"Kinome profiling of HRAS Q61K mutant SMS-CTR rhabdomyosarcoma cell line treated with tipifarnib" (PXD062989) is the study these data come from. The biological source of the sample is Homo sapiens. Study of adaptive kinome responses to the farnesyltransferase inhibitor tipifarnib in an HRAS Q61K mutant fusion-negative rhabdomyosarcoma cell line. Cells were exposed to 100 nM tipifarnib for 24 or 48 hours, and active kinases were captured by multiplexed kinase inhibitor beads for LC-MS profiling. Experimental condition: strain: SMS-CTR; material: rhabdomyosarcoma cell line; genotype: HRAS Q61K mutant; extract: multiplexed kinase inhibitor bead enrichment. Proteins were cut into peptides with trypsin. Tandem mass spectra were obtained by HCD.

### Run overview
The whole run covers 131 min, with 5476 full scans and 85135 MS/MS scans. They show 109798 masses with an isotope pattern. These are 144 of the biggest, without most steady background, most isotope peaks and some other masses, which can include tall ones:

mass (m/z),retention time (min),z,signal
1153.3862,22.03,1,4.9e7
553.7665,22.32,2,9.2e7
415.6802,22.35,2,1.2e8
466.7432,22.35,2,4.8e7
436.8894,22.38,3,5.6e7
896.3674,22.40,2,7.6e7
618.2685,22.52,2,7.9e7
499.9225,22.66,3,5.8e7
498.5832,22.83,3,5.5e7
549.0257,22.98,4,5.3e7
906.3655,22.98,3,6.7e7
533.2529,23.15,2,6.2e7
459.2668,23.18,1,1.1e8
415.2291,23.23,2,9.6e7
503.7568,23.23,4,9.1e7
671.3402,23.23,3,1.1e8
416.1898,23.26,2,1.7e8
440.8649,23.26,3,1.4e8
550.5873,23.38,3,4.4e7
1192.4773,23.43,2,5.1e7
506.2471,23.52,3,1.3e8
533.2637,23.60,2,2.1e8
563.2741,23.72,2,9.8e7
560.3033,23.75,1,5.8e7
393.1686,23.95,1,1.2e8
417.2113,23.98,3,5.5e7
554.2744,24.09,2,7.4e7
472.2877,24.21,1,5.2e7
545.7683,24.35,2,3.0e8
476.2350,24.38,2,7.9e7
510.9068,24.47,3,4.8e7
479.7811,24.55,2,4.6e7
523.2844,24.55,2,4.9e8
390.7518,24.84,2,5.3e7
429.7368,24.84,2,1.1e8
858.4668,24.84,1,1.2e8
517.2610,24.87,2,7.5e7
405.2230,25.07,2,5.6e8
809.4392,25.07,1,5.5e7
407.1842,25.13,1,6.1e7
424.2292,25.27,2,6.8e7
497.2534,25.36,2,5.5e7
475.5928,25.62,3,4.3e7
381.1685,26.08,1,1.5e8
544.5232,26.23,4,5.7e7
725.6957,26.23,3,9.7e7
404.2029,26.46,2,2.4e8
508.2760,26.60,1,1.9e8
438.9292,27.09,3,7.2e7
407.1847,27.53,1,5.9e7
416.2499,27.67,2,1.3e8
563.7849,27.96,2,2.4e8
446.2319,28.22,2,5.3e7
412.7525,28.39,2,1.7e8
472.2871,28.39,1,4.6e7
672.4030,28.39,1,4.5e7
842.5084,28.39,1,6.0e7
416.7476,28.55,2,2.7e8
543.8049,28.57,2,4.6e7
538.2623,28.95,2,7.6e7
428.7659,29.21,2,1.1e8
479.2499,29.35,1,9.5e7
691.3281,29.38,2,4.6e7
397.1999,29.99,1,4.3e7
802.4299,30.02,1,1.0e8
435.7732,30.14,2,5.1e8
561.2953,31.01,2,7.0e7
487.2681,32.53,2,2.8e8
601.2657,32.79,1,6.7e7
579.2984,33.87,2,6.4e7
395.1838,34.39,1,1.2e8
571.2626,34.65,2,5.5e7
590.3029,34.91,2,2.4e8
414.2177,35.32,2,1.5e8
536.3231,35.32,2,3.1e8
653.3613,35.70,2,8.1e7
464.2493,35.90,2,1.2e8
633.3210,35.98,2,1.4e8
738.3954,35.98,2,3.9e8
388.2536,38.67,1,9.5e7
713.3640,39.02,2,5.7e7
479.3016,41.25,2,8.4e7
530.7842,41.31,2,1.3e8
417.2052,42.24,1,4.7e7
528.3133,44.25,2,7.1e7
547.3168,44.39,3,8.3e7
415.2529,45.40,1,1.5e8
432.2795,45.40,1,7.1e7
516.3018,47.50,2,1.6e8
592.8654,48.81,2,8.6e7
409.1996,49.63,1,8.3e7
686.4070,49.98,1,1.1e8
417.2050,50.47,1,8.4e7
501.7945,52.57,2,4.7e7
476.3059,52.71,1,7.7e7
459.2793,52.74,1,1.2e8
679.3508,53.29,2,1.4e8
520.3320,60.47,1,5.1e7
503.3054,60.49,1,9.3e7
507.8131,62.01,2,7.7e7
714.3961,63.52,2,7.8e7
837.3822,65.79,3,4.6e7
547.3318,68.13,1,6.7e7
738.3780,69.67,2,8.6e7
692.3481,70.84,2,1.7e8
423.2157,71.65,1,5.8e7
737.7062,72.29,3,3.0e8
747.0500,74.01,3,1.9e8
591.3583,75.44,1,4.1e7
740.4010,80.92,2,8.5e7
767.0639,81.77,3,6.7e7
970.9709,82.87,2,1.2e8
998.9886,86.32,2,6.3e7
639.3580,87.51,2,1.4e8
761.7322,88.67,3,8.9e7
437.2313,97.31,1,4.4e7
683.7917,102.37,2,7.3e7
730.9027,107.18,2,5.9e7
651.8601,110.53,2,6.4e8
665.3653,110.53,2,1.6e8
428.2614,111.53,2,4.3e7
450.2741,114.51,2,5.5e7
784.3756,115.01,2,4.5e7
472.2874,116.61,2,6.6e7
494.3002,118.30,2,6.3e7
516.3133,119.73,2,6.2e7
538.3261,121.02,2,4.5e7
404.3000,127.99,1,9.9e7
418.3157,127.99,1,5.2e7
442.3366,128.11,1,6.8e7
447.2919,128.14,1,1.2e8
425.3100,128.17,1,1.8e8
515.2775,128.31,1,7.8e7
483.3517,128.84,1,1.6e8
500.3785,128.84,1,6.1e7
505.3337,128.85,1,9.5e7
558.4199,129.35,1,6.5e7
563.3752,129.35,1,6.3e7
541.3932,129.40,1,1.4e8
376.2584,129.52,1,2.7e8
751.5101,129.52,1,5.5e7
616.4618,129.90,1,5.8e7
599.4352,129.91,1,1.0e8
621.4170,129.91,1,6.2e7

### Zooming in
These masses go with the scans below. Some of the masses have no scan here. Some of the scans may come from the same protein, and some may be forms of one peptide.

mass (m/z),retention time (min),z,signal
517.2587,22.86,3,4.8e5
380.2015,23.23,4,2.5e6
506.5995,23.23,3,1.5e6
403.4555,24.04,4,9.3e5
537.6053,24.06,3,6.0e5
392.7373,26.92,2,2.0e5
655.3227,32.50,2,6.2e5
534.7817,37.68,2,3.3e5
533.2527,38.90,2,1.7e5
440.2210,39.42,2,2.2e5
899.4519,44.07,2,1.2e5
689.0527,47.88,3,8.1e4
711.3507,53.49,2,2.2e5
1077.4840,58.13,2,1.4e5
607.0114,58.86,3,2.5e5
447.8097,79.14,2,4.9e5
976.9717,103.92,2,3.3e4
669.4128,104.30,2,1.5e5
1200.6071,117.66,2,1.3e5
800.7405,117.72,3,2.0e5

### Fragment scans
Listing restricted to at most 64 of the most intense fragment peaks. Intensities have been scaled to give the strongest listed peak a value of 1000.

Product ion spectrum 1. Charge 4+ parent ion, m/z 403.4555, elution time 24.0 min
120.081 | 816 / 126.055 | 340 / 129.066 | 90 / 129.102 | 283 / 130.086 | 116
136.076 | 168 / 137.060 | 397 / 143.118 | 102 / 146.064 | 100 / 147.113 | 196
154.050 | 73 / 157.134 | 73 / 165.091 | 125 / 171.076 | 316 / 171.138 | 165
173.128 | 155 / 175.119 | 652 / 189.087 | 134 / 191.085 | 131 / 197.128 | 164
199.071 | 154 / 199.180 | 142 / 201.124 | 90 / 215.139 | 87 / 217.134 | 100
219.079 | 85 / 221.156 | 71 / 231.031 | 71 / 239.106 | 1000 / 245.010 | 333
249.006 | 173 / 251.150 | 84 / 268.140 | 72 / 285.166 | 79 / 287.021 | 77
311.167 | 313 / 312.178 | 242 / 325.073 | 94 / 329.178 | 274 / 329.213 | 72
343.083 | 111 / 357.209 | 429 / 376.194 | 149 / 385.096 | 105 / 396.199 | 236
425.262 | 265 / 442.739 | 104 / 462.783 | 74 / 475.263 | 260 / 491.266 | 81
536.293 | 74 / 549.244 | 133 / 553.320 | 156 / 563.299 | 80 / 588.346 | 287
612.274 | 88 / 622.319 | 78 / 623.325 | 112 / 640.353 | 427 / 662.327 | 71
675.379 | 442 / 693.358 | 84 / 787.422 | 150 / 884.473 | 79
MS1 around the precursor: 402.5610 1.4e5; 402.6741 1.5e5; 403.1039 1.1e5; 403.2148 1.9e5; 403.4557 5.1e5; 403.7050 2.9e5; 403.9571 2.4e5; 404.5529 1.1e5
Fragment annotation:
- y1 +R, 175.119
- y2 +H, 312.178
- y3 +L, 425.262
- y4 +Q, 553.320
- y5 +S, 640.353
- y6 +F, 787.422
- y7 +P, 884.473
- y7(2+), 442.739
- y8(2+) +P, 491.266
- y4-17, 536.293
- y5-17, 623.325
- b2-18, 199.071
- b5-18, 612.274
- a2, 189.087
- immonium F, 120.081
Leading candidate: ESEQRPPFSQLHR (very high, 99%)
Source protein: Epithelial discoidin domain-containing receptor 1 (DDR1, Q08345)

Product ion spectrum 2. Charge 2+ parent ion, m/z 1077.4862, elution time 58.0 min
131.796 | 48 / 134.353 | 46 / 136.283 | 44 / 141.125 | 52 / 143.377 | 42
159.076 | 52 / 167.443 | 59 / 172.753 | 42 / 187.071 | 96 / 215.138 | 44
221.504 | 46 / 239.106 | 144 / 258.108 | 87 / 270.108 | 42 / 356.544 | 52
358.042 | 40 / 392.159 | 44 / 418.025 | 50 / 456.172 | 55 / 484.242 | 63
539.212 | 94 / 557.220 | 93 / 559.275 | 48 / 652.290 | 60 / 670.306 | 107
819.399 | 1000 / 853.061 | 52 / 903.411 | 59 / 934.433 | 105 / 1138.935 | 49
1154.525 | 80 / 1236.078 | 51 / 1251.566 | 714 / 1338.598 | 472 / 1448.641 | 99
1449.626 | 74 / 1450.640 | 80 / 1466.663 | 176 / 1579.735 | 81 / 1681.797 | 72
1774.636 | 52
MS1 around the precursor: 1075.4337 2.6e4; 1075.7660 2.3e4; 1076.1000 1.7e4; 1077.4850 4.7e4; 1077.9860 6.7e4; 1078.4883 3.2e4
Fragment annotation:
- y7, 819.399
- y8 +D, 934.433
- y10 +GY, 1154.525
- y11 +P, 1251.566
- y12 +S, 1338.598
- y13 +Q, 1466.663
- y14 +L, 1579.735
- b2 +GE, 187.071
- b3 +A, 258.108
- b9, 903.411
- y13-18, 1448.641
- y13-17, 1449.626
- b5-18, 456.172
- b6-18, 557.220
- b7-18, 670.306
- a2, 159.076
- TL internal, 215.138
- y13-17 iso1, 1450.640
Leading candidate: GEASETLQSPGYDPSRPESF (high, 90%)
Source protein: Membrane-associated tyrosine- and threonine-specific cdc2-inhibitory kinase (PKMYT1, Q99640)

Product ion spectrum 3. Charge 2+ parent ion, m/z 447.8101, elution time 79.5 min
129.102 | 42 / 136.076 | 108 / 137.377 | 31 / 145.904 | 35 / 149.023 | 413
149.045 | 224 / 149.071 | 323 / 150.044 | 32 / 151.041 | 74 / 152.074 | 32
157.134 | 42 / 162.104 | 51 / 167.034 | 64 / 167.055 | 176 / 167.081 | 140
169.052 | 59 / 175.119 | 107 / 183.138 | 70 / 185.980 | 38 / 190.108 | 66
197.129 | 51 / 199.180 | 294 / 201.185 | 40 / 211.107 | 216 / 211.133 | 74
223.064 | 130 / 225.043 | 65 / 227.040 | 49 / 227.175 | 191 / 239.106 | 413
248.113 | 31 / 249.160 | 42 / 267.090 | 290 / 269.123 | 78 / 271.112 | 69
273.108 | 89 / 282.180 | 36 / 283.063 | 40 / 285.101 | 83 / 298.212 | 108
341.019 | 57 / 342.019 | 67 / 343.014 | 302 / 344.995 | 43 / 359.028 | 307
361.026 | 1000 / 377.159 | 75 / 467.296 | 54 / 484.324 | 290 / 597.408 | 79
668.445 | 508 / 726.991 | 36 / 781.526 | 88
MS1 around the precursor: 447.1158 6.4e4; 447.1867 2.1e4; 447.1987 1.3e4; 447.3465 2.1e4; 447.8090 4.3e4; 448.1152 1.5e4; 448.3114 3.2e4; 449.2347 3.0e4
Fragment annotation:
- y1 +R, 175.119
- y4 +PVL, 484.324
- y5 +L, 597.408
- y6 +A, 668.445
- y7 +L, 781.526
- b2 +LL, 227.175
- b3 +A, 298.212
- y4-17, 467.296
- a2, 199.180
- ALP internal, 282.180
Leading candidate: LLALPVLR (very high, 99%)
Source protein: Membrane-associated tyrosine- and threonine-specific cdc2-inhibitory kinase (PKMYT1, Q99640)

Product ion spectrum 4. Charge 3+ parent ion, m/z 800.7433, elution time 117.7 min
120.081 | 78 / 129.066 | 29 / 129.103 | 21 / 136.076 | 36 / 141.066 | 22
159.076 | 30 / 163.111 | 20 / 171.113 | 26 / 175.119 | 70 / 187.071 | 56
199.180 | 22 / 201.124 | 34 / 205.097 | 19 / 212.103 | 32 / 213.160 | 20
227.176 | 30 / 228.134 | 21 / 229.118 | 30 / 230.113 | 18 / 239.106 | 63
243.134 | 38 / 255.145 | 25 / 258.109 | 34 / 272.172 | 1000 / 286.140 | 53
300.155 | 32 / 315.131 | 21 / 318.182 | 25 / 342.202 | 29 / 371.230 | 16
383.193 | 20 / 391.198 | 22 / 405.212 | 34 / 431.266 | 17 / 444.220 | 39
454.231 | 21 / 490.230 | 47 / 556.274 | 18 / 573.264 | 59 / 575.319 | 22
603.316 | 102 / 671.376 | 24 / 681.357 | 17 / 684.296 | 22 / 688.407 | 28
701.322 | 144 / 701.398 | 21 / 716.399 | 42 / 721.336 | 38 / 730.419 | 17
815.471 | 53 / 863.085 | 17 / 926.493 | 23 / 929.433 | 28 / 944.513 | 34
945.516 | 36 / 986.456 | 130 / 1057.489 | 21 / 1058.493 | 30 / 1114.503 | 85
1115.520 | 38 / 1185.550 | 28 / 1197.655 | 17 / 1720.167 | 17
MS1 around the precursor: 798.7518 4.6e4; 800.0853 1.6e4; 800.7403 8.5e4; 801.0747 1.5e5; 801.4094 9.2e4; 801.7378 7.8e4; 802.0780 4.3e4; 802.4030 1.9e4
Fragment annotation:
- y1 +R, 175.119
- y2 +P, 272.172
- y4 +GD, 444.220
- y5 +E, 573.264
- y6 +Q, 701.322
- y8 +EV, 929.433
- y9 +G, 986.456
- y10 +A, 1057.489
- y11 +G, 1114.503
- y12 +A, 1185.550
- b2 +LG, 171.113
- b3 +D, 286.140
- b5 +FG, 490.230
- b6 +L, 603.316
- b7 +L, 716.399
- b8 +V, 815.471
- b9 +E, 944.513
- y2-17, 255.145
- y6-17, 684.296
- b9-18, 926.493
- b12-18, 1197.655
- a6, 575.319
- a7, 688.407
- AG internal, 129.066
- GT-18 internal, 141.066
- GT internal, 159.076
- GE internal, 187.071
- LL-28 internal, 199.180
- VE-28 internal, 201.124
- FG internal, 205.097
- GTA-18 internal, 212.103
- LV internal, 213.160
- LL internal, 227.176
- VQ internal, 228.134
- VE internal, 229.118
- GTA internal, 230.113
- EL internal, 243.134
- QE internal, 258.109
- ELG internal, 300.155
- QEG internal, 315.131
- FGL internal, 318.182
- LVE internal, 342.202
- FGLL internal, 431.266
- immonium F, 120.081
- b9 iso1, 945.516
Leading candidate: LGDFGLLVELGTAGAGEVQEGDPR (very high, 99%)
Source protein: Membrane-associated tyrosine- and threonine-specific cdc2-inhibitory kinase (PKMYT1, Q99640)

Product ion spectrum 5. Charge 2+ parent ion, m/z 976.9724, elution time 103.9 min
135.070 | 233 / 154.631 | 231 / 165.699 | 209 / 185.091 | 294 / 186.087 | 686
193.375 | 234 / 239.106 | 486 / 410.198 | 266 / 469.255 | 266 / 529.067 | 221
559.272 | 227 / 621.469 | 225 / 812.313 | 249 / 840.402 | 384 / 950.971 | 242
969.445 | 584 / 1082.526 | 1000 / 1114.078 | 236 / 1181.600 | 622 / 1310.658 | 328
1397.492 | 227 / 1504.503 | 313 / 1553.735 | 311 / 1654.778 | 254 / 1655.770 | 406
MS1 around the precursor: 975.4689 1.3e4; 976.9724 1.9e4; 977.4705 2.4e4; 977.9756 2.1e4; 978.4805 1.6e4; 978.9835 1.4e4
Fragment annotation:
- y3 +FFR, 469.255
- y7, 840.402
- y8 +E, 969.445
- y9 +I, 1082.526
- y10 +V, 1181.600
- y13 +DEQ, 1553.735
- y14 +T, 1654.778
- b2 +GQ, 186.087
- y14 iso1, 1655.770
Leading candidate: GQLTDEQVIENAGEFFR (very high, 99%)
Source protein: Epithelial discoidin domain-containing receptor 1 (DDR1, Q08345)

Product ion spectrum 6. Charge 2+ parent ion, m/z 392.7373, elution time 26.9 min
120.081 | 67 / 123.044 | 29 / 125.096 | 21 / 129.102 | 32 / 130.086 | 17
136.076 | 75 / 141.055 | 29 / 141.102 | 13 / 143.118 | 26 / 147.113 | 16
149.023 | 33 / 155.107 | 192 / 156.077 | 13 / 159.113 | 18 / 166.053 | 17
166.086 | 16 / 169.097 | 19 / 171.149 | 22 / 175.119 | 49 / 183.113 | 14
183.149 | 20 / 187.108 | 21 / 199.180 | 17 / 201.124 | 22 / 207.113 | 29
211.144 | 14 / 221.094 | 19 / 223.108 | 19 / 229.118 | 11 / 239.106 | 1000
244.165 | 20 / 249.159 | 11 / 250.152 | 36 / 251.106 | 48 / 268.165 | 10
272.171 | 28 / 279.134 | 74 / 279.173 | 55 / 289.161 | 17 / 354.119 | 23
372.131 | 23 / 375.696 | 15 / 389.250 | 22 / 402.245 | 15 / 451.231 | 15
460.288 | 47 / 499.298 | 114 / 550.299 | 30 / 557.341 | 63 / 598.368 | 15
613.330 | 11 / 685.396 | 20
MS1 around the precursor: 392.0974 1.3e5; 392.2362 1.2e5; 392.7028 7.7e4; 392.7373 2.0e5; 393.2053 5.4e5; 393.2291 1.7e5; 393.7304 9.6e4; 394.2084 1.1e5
Fragment annotation:
- y1 +R, 175.119
- y3 +GG, 289.161
- y4 +L, 402.245
- y5 +P, 499.298
- y5(2+), 250.152
- y6 +V, 598.368
- y7 +S, 685.396
- b2 +VS, 187.108
- b2-18, 169.097
- b3-18, 268.165
- a2, 159.113
Leading candidate: VSVPLGGR (high, 90%)
Source protein: Epithelial discoidin domain-containing receptor 1 (DDR1, Q08345)

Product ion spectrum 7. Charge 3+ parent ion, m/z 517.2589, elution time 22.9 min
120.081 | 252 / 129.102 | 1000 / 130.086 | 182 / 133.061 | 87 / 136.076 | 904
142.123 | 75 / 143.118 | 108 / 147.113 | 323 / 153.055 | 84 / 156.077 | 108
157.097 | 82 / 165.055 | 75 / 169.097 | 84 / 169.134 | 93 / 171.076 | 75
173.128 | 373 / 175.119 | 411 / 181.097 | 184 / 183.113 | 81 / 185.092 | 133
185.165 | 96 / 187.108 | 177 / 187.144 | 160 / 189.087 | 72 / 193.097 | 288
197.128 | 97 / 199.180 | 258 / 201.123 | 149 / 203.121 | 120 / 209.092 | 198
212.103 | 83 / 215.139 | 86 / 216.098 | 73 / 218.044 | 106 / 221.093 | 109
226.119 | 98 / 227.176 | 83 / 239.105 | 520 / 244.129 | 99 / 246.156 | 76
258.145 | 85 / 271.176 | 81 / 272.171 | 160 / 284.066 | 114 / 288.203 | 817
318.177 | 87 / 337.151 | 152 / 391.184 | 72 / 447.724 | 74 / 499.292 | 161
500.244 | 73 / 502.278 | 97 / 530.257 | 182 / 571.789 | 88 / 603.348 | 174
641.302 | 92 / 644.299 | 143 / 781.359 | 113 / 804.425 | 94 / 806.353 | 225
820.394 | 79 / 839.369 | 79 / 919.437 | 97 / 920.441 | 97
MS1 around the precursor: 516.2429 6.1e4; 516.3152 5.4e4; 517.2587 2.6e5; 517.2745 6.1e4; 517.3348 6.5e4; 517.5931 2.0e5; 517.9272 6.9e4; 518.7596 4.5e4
Fragment annotation:
- y1 +K, 147.113
- y3 +GN, 318.177
- y5 +PD, 530.257
- y6 +N, 644.299
- y7 +H, 781.359
- y7(2+), 391.184
- y8(2+) +I, 447.724
- y1-18, 129.102
- y1-17, 130.086
- y2-17, 244.129
- b2-18, 209.092
- b3-18, 337.151
Leading candidate: EPQTTVIHNPDGNK (high, 90%)
Source protein: Isoform Delta 9 of Calcium/calmodulin-dependent protein kinase type II subunit delta (CAMK2D, Q13557-6) (or a close relative)

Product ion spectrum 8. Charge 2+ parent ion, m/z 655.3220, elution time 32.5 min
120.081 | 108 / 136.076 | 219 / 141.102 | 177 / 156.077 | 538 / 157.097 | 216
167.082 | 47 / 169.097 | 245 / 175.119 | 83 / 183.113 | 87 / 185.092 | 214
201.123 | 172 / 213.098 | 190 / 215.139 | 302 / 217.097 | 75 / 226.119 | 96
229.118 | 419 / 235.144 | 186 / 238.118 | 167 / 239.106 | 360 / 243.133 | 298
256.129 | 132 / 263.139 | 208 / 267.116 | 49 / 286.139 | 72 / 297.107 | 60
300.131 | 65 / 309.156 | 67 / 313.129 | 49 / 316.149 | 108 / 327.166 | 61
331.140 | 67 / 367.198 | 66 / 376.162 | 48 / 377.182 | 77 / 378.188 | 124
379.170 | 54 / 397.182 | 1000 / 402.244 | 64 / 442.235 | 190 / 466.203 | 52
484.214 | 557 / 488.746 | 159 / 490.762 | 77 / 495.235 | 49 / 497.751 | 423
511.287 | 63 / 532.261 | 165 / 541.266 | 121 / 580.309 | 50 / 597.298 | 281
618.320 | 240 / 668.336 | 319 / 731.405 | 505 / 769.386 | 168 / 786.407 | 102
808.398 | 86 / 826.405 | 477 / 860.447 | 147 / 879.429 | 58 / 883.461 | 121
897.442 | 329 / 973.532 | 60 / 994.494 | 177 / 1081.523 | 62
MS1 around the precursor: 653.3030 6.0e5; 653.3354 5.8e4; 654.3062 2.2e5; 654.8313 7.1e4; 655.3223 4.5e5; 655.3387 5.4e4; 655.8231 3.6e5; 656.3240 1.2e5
Fragment annotation:
- y1 +H, 156.077
- y2 +G, 213.098
- y3 +S, 300.131
- y4 +P, 397.182
- y5 +S, 484.214
- y6 +L, 597.298
- y7 +A, 668.336
- y8 +T, 769.386
- y9 +G, 826.405
- y10 +A, 897.442
- y11 +P, 994.494
- y11(2+), 497.751
- y12 +S, 1081.523
- b2 +LD, 229.118
- b3 +S, 316.149
- b6 +PAG, 541.266
- y4-18, 379.170
- y5-18, 466.203
- y9-18, 808.398
- y10-18, 879.429
- y11-18(2+), 488.746
- y12-18(2+), 532.261
- a2, 201.123
- PA-28 internal, 141.102
- SP-28 internal, 157.097
- SP-18 internal, 167.082
- PA internal, 169.097
- SP internal, 185.092
- PAG internal, 226.119
- SPA-18 internal, 238.118
- SPA internal, 256.129
- PAGT internal, 327.166
- PAGTAL internal, 511.287
Leading candidate: LDSPAGTALSPSGH (very high, 99%)
Source protein: Pyrroline-5-carboxylate reductase 1, mitochondrial (PYCR1, P32322)

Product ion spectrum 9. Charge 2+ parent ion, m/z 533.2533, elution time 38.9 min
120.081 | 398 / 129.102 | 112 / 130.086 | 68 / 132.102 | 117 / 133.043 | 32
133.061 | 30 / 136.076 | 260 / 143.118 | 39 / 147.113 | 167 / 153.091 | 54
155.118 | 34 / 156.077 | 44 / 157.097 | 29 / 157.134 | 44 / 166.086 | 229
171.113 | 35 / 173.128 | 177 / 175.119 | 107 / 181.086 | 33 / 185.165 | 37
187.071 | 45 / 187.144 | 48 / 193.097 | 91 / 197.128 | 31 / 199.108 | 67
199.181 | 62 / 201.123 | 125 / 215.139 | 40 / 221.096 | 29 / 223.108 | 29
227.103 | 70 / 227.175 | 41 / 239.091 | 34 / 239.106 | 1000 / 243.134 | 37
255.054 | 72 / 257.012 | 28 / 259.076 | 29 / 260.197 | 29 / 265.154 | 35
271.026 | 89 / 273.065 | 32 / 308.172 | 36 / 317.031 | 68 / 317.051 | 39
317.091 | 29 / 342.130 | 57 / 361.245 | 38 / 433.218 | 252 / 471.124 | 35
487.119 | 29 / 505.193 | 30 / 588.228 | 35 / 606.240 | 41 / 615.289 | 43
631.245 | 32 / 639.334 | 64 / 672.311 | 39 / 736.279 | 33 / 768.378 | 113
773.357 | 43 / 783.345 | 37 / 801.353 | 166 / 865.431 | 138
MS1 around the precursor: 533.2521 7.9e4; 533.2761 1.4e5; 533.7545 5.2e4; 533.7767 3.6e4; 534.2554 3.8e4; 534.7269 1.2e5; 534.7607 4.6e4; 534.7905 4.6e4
Fragment annotation:
- y1 +F, 166.086
- y2 +V, 265.154
- b2 +LG, 171.113
- b3 +H, 308.172
- b6 +GSY, 615.289
- b7 +G, 672.311
- b8 +E, 801.353
- b8-18, 783.345
- a2, 143.118
- a8, 773.357
- immonium F, 120.081
- immonium Y, 136.076
Leading candidate: LGHGSYGEVF (high, 85%)
Source protein: Membrane-associated tyrosine- and threonine-specific cdc2-inhibitory kinase (PKMYT1, Q99640)

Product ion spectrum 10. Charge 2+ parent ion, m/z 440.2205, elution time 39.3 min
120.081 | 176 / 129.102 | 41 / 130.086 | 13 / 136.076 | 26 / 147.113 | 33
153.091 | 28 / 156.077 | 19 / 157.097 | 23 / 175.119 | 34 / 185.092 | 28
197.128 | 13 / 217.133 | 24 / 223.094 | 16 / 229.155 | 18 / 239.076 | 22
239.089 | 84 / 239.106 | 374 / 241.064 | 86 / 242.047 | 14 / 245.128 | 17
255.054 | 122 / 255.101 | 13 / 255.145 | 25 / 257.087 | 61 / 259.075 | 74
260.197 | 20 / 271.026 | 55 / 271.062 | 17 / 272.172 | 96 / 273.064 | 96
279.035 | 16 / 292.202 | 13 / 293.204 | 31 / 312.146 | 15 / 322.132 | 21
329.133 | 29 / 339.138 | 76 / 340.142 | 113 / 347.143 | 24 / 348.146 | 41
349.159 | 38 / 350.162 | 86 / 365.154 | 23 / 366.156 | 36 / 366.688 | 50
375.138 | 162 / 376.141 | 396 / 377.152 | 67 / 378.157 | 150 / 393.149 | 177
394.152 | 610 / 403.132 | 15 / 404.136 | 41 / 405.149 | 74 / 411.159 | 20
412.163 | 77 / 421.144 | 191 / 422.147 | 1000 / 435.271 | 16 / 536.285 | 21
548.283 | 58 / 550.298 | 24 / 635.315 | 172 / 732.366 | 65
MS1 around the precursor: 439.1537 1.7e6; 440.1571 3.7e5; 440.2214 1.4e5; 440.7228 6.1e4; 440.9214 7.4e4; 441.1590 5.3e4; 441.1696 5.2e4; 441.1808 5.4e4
Fragment annotation:
- y1 +R, 175.119
- y2 +P, 272.172
- y4 +FE, 548.283
- y5 +S, 635.315
- y6 +P, 732.366
- y6(2+), 366.688
- b2 +FP, 245.128
- y2-17, 255.145
- a2, 217.133
- immonium F, 120.081
Leading candidate: FPSFEPR (moderate, 80%)
Source protein: Membrane-associated tyrosine- and threonine-specific cdc2-inhibitory kinase (PKMYT1, Q99640), if the peptide is right

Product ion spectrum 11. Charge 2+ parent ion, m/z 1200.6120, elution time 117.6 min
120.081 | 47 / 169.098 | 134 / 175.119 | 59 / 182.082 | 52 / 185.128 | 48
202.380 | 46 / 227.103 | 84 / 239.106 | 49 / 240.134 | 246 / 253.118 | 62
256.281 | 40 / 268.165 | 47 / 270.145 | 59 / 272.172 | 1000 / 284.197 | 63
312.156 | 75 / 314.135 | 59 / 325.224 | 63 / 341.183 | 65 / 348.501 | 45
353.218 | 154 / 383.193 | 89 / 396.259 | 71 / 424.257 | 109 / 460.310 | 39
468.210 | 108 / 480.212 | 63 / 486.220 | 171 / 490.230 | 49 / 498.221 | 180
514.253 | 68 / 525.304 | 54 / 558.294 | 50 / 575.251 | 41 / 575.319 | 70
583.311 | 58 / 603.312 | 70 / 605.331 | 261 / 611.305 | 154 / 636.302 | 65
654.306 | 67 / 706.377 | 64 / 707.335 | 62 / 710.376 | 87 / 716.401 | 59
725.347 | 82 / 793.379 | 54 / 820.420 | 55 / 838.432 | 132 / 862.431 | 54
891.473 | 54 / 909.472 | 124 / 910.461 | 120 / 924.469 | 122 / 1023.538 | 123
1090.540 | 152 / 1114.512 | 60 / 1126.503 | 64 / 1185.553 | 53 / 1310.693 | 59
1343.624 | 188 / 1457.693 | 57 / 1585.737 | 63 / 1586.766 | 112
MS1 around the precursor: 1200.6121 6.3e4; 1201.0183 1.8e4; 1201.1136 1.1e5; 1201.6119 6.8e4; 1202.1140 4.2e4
Same neutral mass as scan 4, in a different charge state and at about the same time. Shared peaks include scan 4's b5, b6, b7, y1, y2, y11 and y12.
Fragment annotation:
- y1 +R, 175.119
- y2 +P, 272.172
- y11, 1114.512
- y12 +A, 1185.553
- y14 +GT, 1343.624
- y16 +EL, 1585.737
- y16(2+), 793.379
- b5, 490.230
- b6 +L, 603.312
- b7 +L, 716.401
- a6, 575.319
- GLL internal, 284.197
- EVQE internal, 486.220
- immonium F, 120.081
Leading candidate: LGDFGLLVELGTAGAGEVQEGDPR (high, 90%)
Source protein: Membrane-associated tyrosine- and threonine-specific cdc2-inhibitory kinase (PKMYT1, Q99640)

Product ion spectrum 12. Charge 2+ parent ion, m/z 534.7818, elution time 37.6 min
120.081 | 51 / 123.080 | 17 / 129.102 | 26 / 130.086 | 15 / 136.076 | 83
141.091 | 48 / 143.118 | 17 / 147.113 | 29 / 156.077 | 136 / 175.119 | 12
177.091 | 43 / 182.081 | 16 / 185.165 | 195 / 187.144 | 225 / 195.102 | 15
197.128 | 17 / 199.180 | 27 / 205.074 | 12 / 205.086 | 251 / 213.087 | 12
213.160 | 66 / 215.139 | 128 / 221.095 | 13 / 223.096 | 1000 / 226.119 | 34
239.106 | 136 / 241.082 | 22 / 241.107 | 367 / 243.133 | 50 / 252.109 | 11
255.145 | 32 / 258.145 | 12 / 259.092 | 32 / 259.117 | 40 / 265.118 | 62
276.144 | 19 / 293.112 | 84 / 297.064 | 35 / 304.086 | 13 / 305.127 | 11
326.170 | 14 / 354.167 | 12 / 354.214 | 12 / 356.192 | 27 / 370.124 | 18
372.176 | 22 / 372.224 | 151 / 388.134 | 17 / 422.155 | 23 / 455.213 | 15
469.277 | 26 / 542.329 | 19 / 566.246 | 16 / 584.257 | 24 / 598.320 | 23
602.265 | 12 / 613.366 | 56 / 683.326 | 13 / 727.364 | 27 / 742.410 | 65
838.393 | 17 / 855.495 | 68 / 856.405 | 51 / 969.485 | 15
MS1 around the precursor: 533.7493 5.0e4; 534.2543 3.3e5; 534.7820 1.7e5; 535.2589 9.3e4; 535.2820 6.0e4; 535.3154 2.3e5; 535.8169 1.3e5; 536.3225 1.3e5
Fragment annotation:
- y1 +H, 156.077
- y2 +V, 255.145
- y3 +T, 356.192
- y4 +L, 469.277
- y5 +E, 598.320
- y6 +E, 727.364
- y7 +E, 856.405
- y8 +L, 969.485
- b2 +VL, 213.160
- y7-18, 838.393
- a2, 185.165
Leading candidate: VLEEELTVH (high, 90%)
Source protein: Epithelial discoidin domain-containing receptor 1 (DDR1, Q08345)

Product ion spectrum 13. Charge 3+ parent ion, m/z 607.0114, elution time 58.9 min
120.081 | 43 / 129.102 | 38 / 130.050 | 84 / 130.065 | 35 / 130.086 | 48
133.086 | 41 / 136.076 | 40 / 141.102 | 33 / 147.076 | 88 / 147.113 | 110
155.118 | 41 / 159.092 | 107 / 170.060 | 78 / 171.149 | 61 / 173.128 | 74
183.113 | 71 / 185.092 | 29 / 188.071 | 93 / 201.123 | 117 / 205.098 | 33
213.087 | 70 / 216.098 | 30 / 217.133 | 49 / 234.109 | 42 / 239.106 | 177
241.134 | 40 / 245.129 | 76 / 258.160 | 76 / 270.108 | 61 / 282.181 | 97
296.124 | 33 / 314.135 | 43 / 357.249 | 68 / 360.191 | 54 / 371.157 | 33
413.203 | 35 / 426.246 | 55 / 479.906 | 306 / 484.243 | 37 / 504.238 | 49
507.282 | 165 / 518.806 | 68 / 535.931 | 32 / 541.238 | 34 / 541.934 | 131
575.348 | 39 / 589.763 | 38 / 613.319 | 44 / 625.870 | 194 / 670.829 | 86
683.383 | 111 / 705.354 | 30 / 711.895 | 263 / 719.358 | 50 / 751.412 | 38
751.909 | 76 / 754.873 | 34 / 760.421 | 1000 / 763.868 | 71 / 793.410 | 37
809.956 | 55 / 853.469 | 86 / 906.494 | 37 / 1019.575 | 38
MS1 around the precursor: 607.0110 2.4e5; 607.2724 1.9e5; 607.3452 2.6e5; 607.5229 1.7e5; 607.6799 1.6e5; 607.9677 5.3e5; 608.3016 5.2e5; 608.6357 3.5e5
Fragment annotation:
- y4, 426.246
- y9(2+), 518.806
- y10(2+) +I, 575.348
- y11(2+) +T, 625.870
- y12(2+) +D, 683.383
- y13(2+) +G, 711.895
- y14(2+) +P, 760.421
- y14(3+), 507.282
- y15(2+) +V, 809.956
- y16(2+) +S, 853.469
- b2 +LS, 201.123
- y7-17, 793.410
- y8-17, 906.494
- y9-17, 1019.575
- y14-18(2+), 751.412
- y14-17(2+), 751.909
- b2-18, 183.113
- b3-18, 282.181
- a2, 173.128
- PGD internal, 270.108
- PGDT internal, 371.157
- PGDTI internal, 484.243
Leading candidate: LSVPGDTILINNRPGPR (very high, 99%)
Source protein: Epithelial discoidin domain-containing receptor 1 (DDR1, Q08345)

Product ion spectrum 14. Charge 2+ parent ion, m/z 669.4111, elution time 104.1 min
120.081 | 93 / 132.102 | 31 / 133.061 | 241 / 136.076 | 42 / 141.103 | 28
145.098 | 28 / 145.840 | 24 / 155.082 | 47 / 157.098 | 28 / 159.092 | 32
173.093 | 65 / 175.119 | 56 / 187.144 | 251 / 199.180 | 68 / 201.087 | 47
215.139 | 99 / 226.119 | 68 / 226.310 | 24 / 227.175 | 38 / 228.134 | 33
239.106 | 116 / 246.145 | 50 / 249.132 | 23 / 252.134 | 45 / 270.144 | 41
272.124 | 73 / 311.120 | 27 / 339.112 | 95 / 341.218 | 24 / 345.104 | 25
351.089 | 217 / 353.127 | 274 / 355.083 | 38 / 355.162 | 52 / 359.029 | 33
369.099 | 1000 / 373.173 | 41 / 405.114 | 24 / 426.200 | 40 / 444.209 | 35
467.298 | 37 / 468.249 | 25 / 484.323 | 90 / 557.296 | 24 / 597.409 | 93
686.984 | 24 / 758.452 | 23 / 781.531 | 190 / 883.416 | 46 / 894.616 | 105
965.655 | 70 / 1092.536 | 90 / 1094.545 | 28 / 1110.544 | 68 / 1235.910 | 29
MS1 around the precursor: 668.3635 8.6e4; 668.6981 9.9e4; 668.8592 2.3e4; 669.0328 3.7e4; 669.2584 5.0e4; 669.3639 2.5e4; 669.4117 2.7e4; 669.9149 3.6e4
Compared with scan 3, this peptide measures about 443.20 Da heavier. Shared peaks include scan 3's y1, y4, y5 and y7.
Fragment annotation:
- y1 +R, 175.119
- y4 +PVL, 484.323
- y5 +L, 597.409
- y7 +LA, 781.531
- y8 +L, 894.616
- y9 +A, 965.655
- b2 +AT, 173.093
- b4 +AE, 373.173
- b5 +A, 444.209
- b6 +L, 557.296
- y4-17, 467.298
- b2-18, 155.082
- b3-18, 226.119
- b4-18, 355.162
- b5-18, 426.200
- a2, 145.098
- AEA internal, 272.124
Leading candidate: ATAEALLALPVLR (very high, 99%)
Source protein: Membrane-associated tyrosine- and threonine-specific cdc2-inhibitory kinase (PKMYT1, Q99640)

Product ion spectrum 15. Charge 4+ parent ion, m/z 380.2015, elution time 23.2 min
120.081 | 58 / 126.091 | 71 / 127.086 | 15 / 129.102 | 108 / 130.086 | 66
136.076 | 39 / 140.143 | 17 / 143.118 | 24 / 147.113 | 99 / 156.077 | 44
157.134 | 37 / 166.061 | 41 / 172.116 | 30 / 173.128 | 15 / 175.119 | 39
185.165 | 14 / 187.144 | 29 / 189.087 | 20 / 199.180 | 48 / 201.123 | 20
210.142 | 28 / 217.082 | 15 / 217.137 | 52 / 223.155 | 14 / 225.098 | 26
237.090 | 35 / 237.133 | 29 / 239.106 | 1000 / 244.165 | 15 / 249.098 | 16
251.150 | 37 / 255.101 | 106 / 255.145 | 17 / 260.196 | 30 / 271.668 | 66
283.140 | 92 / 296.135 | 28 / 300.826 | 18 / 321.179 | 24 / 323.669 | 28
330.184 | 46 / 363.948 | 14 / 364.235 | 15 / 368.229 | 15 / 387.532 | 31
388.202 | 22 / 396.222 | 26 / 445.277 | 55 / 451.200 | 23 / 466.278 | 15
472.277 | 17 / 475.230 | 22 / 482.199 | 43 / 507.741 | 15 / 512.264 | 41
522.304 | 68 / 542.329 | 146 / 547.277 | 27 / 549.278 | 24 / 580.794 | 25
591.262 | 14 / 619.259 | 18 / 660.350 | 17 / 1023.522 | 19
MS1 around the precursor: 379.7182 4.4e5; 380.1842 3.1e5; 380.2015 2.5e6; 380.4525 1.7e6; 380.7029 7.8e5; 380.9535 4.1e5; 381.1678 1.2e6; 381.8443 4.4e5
Fragment annotation:
- y1 +K, 147.113
- y2 +L, 260.196
- y4 +GQ, 445.277
- y5 +P, 542.329
- y5(2+), 271.668
- y9, 1023.522
- y9(2+), 512.264
- y10(2+) +H, 580.794
- y10(3+), 387.532
- y1-18, 129.102
- y1-17, 130.086
- a2, 217.137
Leading candidate: MLLHSEQHPGQLK (very high, 99%)
Source protein: Pyrroline-5-carboxylate reductase 1, mitochondrial (PYCR1, P32322)

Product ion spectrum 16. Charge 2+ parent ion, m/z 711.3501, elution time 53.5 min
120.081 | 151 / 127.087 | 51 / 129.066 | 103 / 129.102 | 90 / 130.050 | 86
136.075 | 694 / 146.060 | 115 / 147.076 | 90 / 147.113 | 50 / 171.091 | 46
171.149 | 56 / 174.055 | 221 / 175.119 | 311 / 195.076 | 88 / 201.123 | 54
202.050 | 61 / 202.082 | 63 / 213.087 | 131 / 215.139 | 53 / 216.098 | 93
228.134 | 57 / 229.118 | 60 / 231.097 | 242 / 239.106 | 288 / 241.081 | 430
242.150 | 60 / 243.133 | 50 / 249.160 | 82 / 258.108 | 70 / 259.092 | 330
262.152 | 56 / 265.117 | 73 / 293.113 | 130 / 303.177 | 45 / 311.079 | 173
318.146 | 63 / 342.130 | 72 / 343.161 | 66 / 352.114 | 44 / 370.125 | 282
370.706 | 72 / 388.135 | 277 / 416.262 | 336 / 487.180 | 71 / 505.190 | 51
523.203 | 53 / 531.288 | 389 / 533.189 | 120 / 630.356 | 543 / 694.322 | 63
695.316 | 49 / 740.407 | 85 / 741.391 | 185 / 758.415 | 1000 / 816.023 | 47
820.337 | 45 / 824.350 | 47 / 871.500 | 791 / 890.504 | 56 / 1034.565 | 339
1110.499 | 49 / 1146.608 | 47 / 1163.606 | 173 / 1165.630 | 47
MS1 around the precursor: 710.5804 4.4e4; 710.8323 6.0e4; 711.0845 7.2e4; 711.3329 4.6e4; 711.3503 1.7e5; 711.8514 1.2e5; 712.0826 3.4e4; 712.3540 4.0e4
Fragment annotation:
- y1 +R, 175.119
- y2 +Q, 303.177
- y3 +L, 416.262
- y4 +D, 531.288
- y5 +V, 630.356
- y6 +Q, 758.415
- y7 +L, 871.500
- y8 +Y, 1034.565
- y9 +E, 1163.606
- b2 +EE, 259.092
- b3 +E, 388.135
- y6-18, 740.407
- y6-17, 741.391
- y6-18(2+), 370.706
- b2-18, 241.081
- b3-18, 370.125
- b4-18, 533.189
- a2, 231.097
- DL-28 internal, 201.123
- QV internal, 228.134
- DL internal, 229.118
- LQ internal, 242.150
- EY-28 internal, 265.117
- EY internal, 293.113
- QVD internal, 343.161
- immonium Y, 136.075
Leading candidate: EEEYLQVDLQR (very high, 99%)
Source protein: Epithelial discoidin domain-containing receptor 1 (DDR1, Q08345)

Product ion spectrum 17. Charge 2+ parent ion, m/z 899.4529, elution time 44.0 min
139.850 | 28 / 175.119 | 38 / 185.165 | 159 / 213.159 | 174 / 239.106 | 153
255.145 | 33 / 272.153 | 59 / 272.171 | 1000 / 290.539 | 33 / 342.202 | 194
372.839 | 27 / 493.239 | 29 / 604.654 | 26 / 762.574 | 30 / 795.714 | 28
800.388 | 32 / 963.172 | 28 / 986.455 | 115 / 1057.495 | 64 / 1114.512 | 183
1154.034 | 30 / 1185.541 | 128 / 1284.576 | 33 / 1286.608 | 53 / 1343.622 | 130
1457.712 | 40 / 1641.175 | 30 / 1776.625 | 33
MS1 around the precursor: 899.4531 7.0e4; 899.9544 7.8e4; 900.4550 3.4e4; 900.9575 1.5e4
Relative to scan 4, the neutral mass is about 602.32 Da lighter. Shared peaks include that scan's y1, y2, y9, y10, y11 and y12. Shifted by that mass: that scan's b8 to 213.159 (b2 here), b9 to 342.202 (b3 here).
Fragment annotation:
- y1 +R, 175.119
- y2 +P, 272.171
- y7, 800.388
- y9 +GE, 986.455
- y10 +A, 1057.495
- y11 +G, 1114.512
- y12 +A, 1185.541
- y13 +T, 1286.608
- y14 +G, 1343.622
- b2 +LV, 213.159
- b3 +E, 342.202
- y2-17, 255.145
- a2, 185.165
Leading candidate: LVELGTAGAGEVQEGDPR (very high, 99%)
Source protein: Membrane-associated tyrosine- and threonine-specific cdc2-inhibitory kinase (PKMYT1, Q99640)

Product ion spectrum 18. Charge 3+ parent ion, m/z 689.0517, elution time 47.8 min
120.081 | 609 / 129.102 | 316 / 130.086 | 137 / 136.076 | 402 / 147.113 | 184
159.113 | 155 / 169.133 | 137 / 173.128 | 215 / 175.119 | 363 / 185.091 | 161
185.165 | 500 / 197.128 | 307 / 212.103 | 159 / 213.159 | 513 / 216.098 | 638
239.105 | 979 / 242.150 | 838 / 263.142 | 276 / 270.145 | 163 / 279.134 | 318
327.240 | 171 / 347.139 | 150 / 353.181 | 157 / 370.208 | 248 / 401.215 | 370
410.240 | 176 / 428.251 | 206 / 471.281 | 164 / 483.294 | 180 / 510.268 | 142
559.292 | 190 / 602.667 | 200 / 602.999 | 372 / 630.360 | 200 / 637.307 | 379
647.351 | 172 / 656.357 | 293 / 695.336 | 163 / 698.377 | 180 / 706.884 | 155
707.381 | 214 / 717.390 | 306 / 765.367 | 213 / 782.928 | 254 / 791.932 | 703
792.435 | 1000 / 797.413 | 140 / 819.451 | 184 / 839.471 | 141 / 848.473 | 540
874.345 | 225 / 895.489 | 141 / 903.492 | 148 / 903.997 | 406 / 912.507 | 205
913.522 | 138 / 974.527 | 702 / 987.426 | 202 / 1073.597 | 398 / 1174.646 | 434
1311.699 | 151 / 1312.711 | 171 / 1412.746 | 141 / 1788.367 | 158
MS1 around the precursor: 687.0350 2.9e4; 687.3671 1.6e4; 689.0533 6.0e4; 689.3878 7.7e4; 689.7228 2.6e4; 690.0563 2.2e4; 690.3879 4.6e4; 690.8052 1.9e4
Fragment annotation:
- y1 +R, 175.119
- y3 +PE, 401.215
- y5 +TK, 630.360
- y6 +S, 717.390
- y9 +GSL, 974.527
- y10 +V, 1073.597
- y11 +T, 1174.646
- y12 +H, 1311.699
- y12(2+), 656.357
- y13 +T, 1412.746
- y13(2+), 706.884
- y15(2+) +GI, 791.932
- y16(2+) +L, 848.473
- y17(2+) +Q, 912.507
- b3 +GAI, 242.150
- b4 +Q, 370.208
- b5 +L, 483.294
- y12-18(2+), 647.351
- y15-18(2+), 782.928
- y16-18(2+), 839.471
- y17-18(2+), 903.492
- y17-17(2+), 903.997
- b4-17, 353.181
- y13(2+) iso1, 707.381
- y15(2+) iso1, 792.435
- y12 iso1, 1312.711
Leading candidate: GAIQLGITHTVGSLSTKPER (very high, 99%)
Source protein: Phosphatidylinositol 4-phosphate 5-kinase type-1 alpha (PIP5K1A, Q99755)

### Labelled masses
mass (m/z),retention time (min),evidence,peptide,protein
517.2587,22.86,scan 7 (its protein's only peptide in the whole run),EPQTTVIHNPDGNK,CAMK2D (or a close relative) (rests on one peptide)
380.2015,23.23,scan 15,MLLHSEQHPGQLK,PYCR1
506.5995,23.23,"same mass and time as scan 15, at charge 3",MLLHSEQHPGQLK,PYCR1
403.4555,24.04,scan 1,ESEQRPPFSQLHR,DDR1
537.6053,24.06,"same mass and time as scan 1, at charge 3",ESEQRPPFSQLHR,DDR1
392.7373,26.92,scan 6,VSVPLGGR,DDR1
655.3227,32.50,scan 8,LDSPAGTALSPSGH,PYCR1
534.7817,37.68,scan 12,VLEEELTVH,DDR1
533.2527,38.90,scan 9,LGHGSYGEVF,PKMYT1
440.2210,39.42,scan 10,FPSFEPR (uncertain),"PKMYT1, if the peptide is right"
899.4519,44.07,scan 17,LVELGTAGAGEVQEGDPR,PKMYT1
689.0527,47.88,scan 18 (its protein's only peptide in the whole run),GAIQLGITHTVGSLSTKPER,PIP5K1A (rests on one peptide)
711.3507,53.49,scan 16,EEEYLQVDLQR,DDR1
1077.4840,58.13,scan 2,GEASETLQSPGYDPSRPESF,PKMYT1
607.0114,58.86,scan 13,LSVPGDTILINNRPGPR,DDR1
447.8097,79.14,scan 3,LLALPVLR,PKMYT1
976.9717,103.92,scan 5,GQLTDEQVIENAGEFFR,DDR1
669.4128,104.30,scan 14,ATAEALLALPVLR,PKMYT1
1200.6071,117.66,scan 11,LGDFGLLVELGTAGAGEVQEGDPR,PKMYT1
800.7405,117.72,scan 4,LGDFGLLVELGTAGAGEVQEGDPR,PKMYT1

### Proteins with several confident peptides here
- Scans 1, 5, 6, 12, 13 and 16: 6 peptides of Epithelial discoidin domain-containing receptor 1 (DDR1, Q08345). These scans cover residues 83-93, 334-341, 454-479, 846-862 and 891-903 of its 913 residues.
- Scans 2, 3, 4, 9, 11, 14 and 17: 6 peptides of Membrane-associated tyrosine- and threonine-specific cdc2-inhibitory kinase (PKMYT1, Q99640). These scans cover residues 86-105, 116-125, 249-272 and 348-360 of its 499 residues. Scan 10 may belong here too.
- Scans 8 and 15: 2 peptides of Pyrroline-5-carboxylate reductase 1, mitochondrial (PYCR1, P32322). These scans cover residues 216-228 and 292-305 of its 319 residues.